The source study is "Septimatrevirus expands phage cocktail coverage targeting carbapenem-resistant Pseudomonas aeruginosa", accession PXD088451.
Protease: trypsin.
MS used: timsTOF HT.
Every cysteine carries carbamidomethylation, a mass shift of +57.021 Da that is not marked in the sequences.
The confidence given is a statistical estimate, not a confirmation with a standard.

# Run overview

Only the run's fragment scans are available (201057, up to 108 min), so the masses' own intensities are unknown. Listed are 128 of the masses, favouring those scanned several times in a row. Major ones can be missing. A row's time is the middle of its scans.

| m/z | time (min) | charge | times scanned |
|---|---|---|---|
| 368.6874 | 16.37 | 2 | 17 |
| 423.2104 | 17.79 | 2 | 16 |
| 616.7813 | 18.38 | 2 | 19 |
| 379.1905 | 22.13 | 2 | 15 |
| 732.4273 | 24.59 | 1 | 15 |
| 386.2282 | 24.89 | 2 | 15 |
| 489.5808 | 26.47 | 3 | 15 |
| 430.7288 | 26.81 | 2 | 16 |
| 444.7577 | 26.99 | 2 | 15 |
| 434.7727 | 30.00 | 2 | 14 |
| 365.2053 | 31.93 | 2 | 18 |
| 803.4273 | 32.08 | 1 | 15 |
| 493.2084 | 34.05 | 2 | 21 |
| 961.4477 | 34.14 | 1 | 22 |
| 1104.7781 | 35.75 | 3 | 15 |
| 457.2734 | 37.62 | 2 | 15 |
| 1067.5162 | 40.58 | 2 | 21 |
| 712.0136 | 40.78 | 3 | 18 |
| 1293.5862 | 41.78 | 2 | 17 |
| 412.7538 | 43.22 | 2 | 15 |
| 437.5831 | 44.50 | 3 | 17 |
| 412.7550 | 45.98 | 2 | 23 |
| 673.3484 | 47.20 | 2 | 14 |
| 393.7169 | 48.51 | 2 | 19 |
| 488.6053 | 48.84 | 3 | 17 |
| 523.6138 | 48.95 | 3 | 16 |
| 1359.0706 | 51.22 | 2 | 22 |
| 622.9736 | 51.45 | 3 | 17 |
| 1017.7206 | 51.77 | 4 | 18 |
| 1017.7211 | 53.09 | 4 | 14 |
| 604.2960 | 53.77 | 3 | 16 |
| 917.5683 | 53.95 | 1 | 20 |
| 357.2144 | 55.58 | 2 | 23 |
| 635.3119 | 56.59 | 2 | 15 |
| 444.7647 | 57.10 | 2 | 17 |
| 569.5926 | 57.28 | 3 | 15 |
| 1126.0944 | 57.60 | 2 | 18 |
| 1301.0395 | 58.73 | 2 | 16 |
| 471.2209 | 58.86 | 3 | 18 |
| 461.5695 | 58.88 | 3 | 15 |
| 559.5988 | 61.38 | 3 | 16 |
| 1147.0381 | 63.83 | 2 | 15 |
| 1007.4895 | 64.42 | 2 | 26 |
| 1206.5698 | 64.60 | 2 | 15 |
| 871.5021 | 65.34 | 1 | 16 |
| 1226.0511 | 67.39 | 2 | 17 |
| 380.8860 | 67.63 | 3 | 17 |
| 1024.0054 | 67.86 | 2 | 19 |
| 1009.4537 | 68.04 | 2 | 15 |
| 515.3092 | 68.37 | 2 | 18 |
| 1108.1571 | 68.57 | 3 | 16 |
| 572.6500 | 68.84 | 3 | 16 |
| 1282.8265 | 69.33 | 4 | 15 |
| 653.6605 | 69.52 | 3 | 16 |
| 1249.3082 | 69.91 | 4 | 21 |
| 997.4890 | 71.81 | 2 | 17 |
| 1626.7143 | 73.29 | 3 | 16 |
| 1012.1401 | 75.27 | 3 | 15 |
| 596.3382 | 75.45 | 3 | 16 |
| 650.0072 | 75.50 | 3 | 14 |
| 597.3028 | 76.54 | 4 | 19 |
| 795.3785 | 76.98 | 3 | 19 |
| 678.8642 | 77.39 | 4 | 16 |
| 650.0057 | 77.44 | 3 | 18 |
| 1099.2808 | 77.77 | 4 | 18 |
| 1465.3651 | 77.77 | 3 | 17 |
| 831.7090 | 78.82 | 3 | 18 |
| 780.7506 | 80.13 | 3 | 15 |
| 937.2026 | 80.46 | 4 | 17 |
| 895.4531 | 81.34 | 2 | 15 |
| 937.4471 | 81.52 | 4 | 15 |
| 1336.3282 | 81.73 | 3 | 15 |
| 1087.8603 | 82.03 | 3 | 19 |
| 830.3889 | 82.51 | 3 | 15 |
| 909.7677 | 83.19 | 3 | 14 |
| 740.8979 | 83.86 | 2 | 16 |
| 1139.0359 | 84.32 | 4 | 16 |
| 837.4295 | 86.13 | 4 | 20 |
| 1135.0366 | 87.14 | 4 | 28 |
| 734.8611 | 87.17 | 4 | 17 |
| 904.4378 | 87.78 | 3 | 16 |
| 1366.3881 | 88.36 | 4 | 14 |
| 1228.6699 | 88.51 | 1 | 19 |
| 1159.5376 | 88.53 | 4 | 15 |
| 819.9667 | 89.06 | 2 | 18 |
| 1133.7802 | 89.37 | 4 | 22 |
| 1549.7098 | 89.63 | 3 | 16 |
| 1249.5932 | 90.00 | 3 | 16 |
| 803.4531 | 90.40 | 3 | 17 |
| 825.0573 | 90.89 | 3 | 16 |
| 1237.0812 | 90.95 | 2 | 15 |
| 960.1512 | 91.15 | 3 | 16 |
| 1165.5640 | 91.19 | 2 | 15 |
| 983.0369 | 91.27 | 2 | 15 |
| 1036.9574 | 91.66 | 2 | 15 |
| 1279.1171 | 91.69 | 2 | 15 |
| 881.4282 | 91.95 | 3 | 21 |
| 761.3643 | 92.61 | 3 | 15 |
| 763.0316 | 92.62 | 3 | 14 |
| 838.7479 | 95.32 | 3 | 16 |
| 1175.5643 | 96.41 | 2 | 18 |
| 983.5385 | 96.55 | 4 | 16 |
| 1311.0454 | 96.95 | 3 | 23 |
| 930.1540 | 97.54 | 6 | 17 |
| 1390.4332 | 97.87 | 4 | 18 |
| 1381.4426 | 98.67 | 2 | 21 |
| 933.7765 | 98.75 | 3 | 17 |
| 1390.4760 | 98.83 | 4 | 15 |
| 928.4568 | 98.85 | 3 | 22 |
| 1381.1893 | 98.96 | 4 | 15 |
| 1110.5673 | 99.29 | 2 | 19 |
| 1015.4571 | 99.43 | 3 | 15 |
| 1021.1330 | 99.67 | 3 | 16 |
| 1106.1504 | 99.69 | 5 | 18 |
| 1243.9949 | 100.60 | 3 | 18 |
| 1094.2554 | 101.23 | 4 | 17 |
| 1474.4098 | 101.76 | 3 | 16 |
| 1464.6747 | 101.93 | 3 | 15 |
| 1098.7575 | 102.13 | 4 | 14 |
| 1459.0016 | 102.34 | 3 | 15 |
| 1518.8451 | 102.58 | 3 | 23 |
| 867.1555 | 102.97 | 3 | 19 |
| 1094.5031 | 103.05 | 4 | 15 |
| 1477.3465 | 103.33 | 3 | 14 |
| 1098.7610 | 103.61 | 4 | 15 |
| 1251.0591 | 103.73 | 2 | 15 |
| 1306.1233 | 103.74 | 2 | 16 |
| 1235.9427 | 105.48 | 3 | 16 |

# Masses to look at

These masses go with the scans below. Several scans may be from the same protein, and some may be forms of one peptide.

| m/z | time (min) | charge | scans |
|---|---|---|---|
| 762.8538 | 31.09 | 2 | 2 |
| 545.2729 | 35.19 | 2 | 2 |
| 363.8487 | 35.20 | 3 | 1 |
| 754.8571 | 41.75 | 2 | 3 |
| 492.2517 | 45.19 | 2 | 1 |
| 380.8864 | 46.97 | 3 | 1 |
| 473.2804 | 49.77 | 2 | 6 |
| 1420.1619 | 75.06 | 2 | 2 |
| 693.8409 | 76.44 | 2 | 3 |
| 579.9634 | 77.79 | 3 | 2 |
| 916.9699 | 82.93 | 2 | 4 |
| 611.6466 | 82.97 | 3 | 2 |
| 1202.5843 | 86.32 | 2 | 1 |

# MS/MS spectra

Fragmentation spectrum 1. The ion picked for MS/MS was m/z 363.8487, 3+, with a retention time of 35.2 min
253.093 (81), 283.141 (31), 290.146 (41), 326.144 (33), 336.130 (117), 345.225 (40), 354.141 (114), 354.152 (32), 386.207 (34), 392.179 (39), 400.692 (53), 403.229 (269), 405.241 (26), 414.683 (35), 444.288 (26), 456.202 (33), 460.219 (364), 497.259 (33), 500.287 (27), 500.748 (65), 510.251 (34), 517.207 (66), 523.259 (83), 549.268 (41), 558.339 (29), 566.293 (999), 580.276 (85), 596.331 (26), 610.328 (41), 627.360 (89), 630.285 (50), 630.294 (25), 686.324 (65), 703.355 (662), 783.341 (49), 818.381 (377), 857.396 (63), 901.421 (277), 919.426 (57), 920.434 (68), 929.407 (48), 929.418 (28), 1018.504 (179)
Ranking:
1. AVTDHYLDR - near certain
Annotation: 253.093 -> int(DH), 290.146 -> y2, 336.130 -> int(TDH-H2O), 354.141 -> int(TDH), 386.207 -> y3-NH3, 392.179 -> int(YLD), 400.692 -> y6-H2O++, 403.229 -> y3, 460.219 -> y7++, 500.748 -> y8-H2O++, 517.207 -> int(TDHY), 549.268 -> y4-NH3, 566.293 -> y4, 686.324 -> y5-NH3, 703.355 -> y5, 818.381 -> y6, 901.421 -> y7-H2O, 919.426 -> y7, 1018.504 -> y8

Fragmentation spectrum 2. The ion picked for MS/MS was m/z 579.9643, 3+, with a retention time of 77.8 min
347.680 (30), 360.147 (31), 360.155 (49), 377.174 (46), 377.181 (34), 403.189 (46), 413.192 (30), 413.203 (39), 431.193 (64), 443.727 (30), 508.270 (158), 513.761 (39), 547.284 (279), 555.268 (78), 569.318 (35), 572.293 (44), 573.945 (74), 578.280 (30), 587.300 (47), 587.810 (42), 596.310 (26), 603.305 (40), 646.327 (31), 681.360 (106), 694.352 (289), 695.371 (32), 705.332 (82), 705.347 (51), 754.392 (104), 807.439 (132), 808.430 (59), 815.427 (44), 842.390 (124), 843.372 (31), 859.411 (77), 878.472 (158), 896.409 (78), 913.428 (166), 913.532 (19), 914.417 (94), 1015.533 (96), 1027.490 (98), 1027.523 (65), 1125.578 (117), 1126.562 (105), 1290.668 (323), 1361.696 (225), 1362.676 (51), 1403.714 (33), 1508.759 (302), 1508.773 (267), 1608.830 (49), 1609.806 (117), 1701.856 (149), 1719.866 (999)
Ranking:
1. QTFAFQHALFGLDSR - near certain
Annotation: 347.680 -> y6++, 360.155 -> b3-NH3, 377.181 -> b3, 413.192 -> int(FQH), 431.193 -> b4-NH3, 508.270 -> y9++, 513.761 -> b9-H2O++, 547.284 -> y5, 572.293 -> y10++, 587.300 -> b10-H2O++, 596.310 -> b10++, 681.360 -> b12++, 694.352 -> y6, 705.332 -> b6-H2O, 807.439 -> y7, 842.390 -> b7-H2O, 843.372 -> b7-NH3, 878.472 -> y8, 913.428 -> b8-H2O, 914.417 -> b8-NH3, 1015.533 -> y9, 1027.490 -> b9-NH3, 1125.578 -> y10-H2O, 1126.562 -> y10-NH3, 1290.668 -> y11, 1361.696 -> b12, 1508.759 -> y13, 1609.806 -> y14

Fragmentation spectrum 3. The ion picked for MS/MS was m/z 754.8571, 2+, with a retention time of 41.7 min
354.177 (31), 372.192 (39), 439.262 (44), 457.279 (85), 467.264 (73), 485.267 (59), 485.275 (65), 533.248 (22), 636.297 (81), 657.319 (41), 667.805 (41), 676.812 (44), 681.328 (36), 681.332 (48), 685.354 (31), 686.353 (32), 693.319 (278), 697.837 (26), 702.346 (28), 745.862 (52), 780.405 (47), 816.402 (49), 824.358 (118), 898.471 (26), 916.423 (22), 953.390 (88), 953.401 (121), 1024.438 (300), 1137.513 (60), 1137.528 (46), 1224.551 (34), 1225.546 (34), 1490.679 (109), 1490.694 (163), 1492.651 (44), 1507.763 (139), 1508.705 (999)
Ranking:
1. VGQSIAEMGSTGTDR - near certain
Annotation: 354.177 -> b4-H2O, 372.192 -> b4, 457.279 -> a5, 467.264 -> b5-H2O, 485.275 -> b5, 636.297 -> y6, 667.805 -> y13-H2O++, 676.812 -> y13++, 685.354 -> b7, 693.319 -> y7, 745.862 -> p-H2O++, 816.402 -> b8, 824.358 -> y8, 953.401 -> y9, 1024.438 -> y10, 1137.513 -> y11, 1224.551 -> y12, 1225.546 -> y12 isotope, 1508.705 -> p
Probable co-eluting peptide: ISGGGGEVAVAGSQYR/2 at m/z 754.38, with 657.319 -> b8, 681.332 -> y6, 780.405 -> y7, 898.471 -> b11

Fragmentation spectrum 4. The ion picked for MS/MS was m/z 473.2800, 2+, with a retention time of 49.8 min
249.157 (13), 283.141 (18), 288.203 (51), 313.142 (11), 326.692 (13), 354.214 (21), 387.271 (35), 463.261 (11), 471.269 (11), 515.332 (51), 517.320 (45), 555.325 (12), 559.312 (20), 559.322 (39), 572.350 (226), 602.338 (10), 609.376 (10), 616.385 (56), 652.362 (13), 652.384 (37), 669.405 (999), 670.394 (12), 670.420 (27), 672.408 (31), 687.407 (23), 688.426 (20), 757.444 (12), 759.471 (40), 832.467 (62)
Ranking:
1. IYPGQVLR - near certain
Annotation: 249.157 -> a2, 283.141 -> int(PGQ), 288.203 -> y2, 326.692 -> y6-NH3++, 387.271 -> y3, 515.332 -> y4, 555.325 -> y5-NH3, 572.350 -> y5, 652.384 -> y6-NH3, 669.405 -> y6, 832.467 -> y7

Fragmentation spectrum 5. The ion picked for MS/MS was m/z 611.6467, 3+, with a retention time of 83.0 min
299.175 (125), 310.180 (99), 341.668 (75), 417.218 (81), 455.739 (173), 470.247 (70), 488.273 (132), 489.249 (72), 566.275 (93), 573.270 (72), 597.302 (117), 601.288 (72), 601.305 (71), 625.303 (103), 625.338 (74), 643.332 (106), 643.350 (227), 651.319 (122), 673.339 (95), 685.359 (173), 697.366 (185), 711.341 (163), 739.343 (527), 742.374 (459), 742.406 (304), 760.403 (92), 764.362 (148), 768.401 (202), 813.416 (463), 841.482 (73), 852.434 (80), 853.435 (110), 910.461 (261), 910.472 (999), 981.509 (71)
Ranking:
1. AQVYYGGLAPAGLFDYK - near certain
Annotation: 299.175 -> b3, 310.180 -> y2, 455.739 -> y8++, 597.302 -> a5, 601.305 -> int(PAGLFD), 625.303 -> b5, 685.359 -> y5, 739.343 -> b7, 742.374 -> y6, 813.416 -> y7, 852.434 -> b8, 910.472 -> y8, 981.509 -> y9

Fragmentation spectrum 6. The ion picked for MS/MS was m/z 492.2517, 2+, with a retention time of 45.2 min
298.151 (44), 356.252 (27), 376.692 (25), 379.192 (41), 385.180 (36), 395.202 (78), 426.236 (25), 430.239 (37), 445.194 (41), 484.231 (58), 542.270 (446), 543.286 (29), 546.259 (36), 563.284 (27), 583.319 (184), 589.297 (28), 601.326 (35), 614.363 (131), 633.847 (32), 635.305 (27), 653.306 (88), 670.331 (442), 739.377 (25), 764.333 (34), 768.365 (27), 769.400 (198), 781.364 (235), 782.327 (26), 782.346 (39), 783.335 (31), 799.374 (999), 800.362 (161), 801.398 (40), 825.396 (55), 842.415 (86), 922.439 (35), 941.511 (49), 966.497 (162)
Ranking:
1. AIEQFGYR - very likely
Annotation: 395.202 -> y3, 542.270 -> y4, 589.297 -> b5, 653.306 -> y5-NH3, 670.331 -> y5, 781.364 -> y6-H2O, 782.346 -> y6-NH3, 799.374 -> y6

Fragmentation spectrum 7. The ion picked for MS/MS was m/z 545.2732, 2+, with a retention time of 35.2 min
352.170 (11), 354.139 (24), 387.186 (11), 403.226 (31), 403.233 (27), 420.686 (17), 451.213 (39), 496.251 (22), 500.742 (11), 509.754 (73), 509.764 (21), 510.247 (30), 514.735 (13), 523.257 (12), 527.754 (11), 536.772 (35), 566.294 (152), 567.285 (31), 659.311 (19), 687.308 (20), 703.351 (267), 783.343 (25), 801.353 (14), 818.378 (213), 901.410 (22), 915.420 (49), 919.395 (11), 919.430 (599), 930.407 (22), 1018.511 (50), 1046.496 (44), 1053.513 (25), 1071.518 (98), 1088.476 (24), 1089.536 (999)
The same neutral mass as scan 1, in a different charge state and at about the same time. Recurring here: that scan's y3, y4, y5, y6, y7 and y8.
Ranking:
1. AVTDHYLDR - near certain
Annotation: 354.139 -> int(TDH), 387.186 -> b4, 403.233 -> y3, 451.213 -> y7-H2O++, 500.742 -> y8-H2O++, 509.754 -> y8++, 566.294 -> y4, 659.311 -> a6, 687.308 -> b6, 703.351 -> y5, 801.353 -> y6-NH3, 818.378 -> y6, 901.410 -> y7-H2O, 915.420 -> b8, 919.430 -> y7, 1018.511 -> y8, 1089.536 -> p

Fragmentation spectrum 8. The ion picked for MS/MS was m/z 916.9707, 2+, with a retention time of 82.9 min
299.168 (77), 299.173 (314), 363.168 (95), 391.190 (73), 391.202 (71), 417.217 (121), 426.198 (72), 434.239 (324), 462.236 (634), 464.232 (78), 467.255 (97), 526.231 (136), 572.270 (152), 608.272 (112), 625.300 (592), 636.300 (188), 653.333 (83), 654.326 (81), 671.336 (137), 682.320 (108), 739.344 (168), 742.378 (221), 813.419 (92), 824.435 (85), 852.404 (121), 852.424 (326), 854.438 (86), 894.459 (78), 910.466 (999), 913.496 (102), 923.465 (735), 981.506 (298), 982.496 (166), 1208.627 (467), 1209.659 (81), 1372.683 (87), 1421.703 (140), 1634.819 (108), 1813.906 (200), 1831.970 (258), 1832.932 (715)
Same neutral mass as scan 5, at another charge and at about the same time. The peaks in common include scan 5's b3, b5, b7, b8, y6, y7, y8 and y9.
Ranking:
1. AQVYYGGLAPAGLFDYK - near certain
Annotation: 299.173 -> b3, 391.202 -> int(QVY), 434.239 -> a4, 462.236 -> b4, 572.270 -> y4, 608.272 -> b5-NH3, 625.300 -> b5, 654.326 -> a6, 682.320 -> b6, 739.344 -> b7, 742.378 -> y6, 813.419 -> y7, 824.435 -> a8, 852.424 -> b8, 910.466 -> y8, 923.465 -> b9, 981.506 -> y9, 1208.627 -> y12, 1832.932 -> p

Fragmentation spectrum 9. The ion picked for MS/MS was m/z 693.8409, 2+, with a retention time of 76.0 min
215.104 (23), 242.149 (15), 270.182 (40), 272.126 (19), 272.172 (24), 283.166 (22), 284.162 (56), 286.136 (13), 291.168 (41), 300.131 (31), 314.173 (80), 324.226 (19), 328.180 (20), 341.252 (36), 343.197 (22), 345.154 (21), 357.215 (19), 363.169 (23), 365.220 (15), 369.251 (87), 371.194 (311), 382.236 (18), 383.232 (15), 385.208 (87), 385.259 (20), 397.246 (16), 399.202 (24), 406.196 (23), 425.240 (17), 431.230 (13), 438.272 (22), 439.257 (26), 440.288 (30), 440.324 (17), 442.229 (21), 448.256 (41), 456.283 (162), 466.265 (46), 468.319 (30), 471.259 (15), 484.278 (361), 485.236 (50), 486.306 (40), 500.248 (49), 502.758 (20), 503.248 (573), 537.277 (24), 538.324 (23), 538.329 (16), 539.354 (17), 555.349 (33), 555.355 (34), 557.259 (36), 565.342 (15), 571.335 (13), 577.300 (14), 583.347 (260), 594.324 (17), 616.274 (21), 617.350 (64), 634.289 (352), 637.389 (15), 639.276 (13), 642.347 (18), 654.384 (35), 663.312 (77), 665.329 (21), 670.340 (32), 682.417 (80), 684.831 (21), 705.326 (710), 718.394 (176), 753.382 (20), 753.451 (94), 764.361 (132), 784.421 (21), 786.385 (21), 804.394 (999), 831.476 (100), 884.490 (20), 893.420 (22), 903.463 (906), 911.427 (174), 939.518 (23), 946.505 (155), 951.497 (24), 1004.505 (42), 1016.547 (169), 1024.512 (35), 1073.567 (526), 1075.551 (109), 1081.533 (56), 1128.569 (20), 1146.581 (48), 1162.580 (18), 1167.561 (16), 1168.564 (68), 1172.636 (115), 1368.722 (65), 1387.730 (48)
Ranking:
1. AFSGLFTYTVSGH - very likely
Annotation: 300.131 -> y3, 345.154 -> b4-H2O, 363.169 -> b4, 399.202 -> y4, 500.248 -> y5, 663.312 -> y6, 684.831 -> p-H2O++, 764.361 -> y7, 893.420 -> y8-H2O, 911.427 -> y8, 1024.512 -> y9, 1081.533 -> y10, 1168.564 -> y11

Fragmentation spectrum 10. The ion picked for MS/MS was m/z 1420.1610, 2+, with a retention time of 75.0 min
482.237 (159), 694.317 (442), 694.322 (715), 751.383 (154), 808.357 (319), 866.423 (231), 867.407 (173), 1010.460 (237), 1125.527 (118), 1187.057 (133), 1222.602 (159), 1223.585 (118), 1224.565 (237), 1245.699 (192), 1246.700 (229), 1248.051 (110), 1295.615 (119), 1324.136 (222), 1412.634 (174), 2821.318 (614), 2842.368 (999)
Ranking: no confident match

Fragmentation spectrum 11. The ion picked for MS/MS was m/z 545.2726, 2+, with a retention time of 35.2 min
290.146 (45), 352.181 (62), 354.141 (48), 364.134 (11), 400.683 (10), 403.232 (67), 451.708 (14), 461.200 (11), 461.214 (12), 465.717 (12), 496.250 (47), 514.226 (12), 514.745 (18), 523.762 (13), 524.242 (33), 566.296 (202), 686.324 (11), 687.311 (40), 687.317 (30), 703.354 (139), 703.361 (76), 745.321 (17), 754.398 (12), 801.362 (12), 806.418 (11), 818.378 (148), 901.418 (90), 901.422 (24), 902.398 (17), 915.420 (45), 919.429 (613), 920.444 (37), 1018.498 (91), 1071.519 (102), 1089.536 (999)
Same precursor as scan 7 and at about the same time. Recurring here: scan 7's b6, b8, y3, y4, y5, y6, y7 and y8.
Ranking:
1. AVTDHYLDR - near certain
Annotation: 290.146 -> y2, 352.181 -> y5++, 354.141 -> int(TDH), 400.683 -> y6-H2O++, 403.232 -> y3, 451.708 -> y7-NH3++, 496.250 -> a5, 524.242 -> b5, 566.296 -> y4, 686.324 -> y5-NH3, 687.311 -> b6, 703.354 -> y5, 801.362 -> y6-NH3, 818.378 -> y6, 901.418 -> y7-H2O, 902.398 -> y7-NH3, 915.420 -> b8, 919.429 -> y7, 1018.498 -> y8, 1089.536 -> p

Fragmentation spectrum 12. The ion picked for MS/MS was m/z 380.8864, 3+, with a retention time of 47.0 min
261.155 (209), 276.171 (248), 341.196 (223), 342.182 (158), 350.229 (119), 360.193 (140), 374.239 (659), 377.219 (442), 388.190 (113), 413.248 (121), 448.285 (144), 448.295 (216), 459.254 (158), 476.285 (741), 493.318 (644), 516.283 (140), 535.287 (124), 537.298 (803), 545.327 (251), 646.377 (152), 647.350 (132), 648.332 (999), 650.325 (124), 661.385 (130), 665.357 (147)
Ranking:
1. KFTVQYLNK - near certain
Annotation: 261.155 -> y2, 276.171 -> b2, 360.193 -> b3-NH3, 374.239 -> y3, 377.219 -> b3, 459.254 -> b4-NH3, 476.285 -> b4, 537.298 -> y4, 648.332 -> y5-NH3, 665.357 -> y5

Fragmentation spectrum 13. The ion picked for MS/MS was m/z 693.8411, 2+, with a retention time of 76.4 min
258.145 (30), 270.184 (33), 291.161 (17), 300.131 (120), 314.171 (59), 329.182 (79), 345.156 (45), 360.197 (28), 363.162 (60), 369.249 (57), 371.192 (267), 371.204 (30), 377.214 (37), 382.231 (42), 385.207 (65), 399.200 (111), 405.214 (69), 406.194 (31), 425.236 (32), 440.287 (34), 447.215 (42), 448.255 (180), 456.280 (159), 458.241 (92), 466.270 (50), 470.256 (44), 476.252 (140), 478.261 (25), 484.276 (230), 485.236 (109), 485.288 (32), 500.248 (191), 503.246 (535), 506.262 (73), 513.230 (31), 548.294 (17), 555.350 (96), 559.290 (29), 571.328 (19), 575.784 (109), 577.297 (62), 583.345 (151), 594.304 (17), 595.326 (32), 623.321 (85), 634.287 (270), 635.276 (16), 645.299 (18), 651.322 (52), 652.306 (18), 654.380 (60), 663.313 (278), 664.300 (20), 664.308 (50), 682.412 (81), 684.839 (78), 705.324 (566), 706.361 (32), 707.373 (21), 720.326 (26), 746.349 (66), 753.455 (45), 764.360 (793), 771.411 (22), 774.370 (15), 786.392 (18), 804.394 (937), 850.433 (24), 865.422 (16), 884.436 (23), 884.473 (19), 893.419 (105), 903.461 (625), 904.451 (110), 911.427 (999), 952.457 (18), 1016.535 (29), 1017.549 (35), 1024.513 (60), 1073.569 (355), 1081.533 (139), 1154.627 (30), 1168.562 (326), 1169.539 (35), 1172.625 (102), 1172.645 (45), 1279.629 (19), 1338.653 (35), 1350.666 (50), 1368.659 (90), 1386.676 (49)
Same precursor as scan 9 and at about the same time. Shared peaks include that scan's y4, y5, y6, y7, y8, y9, y10 and y11.
Ranking:
1. AFSGLFTYTVSGH - near certain
Annotation: 258.145 -> int(SGL), 300.131 -> y3, 345.156 -> b4-H2O, 399.200 -> y4, 405.214 -> int(FSGL), 447.215 -> y8-H2O++, 448.255 -> a5, 458.241 -> b5-H2O, 476.252 -> b5, 500.248 -> y5, 575.784 -> y11-H2O++, 595.326 -> a6, 623.321 -> b6, 645.299 -> y6-H2O, 663.313 -> y6, 684.839 -> p-H2O++, 706.361 -> b7-H2O, 746.349 -> y7-H2O, 764.360 -> y7, 893.419 -> y8-H2O, 911.427 -> y8, 1024.513 -> y9, 1081.533 -> y10, 1168.562 -> y11, 1386.676 -> p

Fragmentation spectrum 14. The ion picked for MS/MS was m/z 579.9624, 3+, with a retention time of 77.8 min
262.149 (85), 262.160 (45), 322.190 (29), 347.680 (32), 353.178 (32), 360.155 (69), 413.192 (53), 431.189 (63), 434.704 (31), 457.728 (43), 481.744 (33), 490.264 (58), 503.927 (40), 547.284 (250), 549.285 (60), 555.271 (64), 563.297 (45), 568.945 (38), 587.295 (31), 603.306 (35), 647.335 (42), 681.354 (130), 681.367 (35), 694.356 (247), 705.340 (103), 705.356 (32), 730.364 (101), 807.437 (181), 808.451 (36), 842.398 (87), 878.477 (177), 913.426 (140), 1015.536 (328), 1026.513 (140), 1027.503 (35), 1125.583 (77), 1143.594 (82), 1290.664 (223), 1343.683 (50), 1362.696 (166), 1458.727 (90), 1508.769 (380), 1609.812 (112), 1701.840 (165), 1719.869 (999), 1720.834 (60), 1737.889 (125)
Same precursor as scan 2 and at about the same time. The peaks in common include that scan's y6, y6++, y7, y8, y9, y11, y13 and y14.
Ranking:
1. QTFAFQHALFGLDSR - near certain
Annotation: 262.149 -> y2, 322.190 -> int(HAL), 347.680 -> y6++, 360.155 -> b3-NH3, 413.192 -> int(FQH), 431.189 -> b4-NH3, 490.264 -> y4, 547.284 -> y5, 563.297 -> y10-H2O++, 587.295 -> b10-H2O++, 681.354 -> b12++, 694.356 -> y6, 705.340 -> b6-H2O, 730.364 -> b13-NH3++, 807.437 -> y7, 842.398 -> b7-H2O, 878.477 -> y8, 913.426 -> b8-H2O, 1015.536 -> y9, 1026.513 -> b9-H2O, 1027.503 -> b9-NH3, 1125.583 -> y10-H2O, 1143.594 -> y10, 1290.664 -> y11, 1343.683 -> b12-H2O, 1458.727 -> b13-H2O, 1508.769 -> y13, 1609.812 -> y14

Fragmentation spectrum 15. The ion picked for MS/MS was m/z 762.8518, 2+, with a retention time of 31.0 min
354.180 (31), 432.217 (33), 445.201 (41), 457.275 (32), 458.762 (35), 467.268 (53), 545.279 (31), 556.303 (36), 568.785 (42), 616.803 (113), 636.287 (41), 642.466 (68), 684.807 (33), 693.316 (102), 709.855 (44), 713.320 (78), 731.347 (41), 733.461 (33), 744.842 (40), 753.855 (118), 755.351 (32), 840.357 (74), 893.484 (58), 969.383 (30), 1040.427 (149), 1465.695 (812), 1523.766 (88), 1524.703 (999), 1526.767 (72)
Relative to scan 3, this peptide measures about 15.99 Da heavier. Recurring here: scan 3's y6 and y7. Shifted by that mass, divided by the ion's charge: scan 3's y8 to 840.357, y9 to 969.383, y10 to 1040.427, y13++ to 684.807.
Ranking:
1. VGQSIAEM(+15.99)GSTGTDR - near certain
Annotation: 354.180 -> b4-H2O, 467.268 -> b5-H2O, 556.303 -> b6, 636.287 -> y6, 684.807 -> y13++, 693.316 -> y7, 713.320 -> y14++, 753.855 -> p-H2O++, 840.357 -> y8, 969.383 -> y9, 1040.427 -> y10, 1524.703 -> p

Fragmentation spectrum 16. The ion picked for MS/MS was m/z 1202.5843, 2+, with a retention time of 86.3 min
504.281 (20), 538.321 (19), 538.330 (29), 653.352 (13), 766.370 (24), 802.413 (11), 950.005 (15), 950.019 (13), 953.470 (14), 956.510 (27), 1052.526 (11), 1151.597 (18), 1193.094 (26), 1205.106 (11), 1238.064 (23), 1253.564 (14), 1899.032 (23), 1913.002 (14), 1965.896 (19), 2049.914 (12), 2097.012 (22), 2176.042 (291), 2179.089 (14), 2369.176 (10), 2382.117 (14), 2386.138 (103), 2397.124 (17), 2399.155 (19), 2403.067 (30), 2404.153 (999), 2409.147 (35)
Ranking:
1. DIPLVDDGQVVQTEEDFSELR - very likely
Annotation: 504.281 -> y4, 538.321 -> b5, 653.352 -> b6, 766.370 -> y6, 953.470 -> b9, 1052.526 -> b10, 1151.597 -> b11, 1253.564 -> y10, 1965.896 -> y17, 2176.042 -> y19, 2404.153 -> p

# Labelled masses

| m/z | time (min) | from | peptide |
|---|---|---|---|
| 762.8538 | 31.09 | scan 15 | VGQSIAEM(+15.99)GSTGTDR |
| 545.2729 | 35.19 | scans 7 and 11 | AVTDHYLDR |
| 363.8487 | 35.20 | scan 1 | AVTDHYLDR |
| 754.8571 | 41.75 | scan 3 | VGQSIAEMGSTGTDR |
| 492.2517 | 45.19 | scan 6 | AIEQFGYR |
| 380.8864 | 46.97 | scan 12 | KFTVQYLNK |
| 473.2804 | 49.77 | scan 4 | IYPGQVLR |
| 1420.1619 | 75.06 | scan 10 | unknown |
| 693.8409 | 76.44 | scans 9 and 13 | AFSGLFTYTVSGH |
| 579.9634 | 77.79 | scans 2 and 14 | QTFAFQHALFGLDSR |
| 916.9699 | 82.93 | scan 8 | AQVYYGGLAPAGLFDYK |
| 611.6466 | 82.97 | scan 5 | AQVYYGGLAPAGLFDYK |
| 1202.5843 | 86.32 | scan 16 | DIPLVDDGQVVQTEEDFSELR |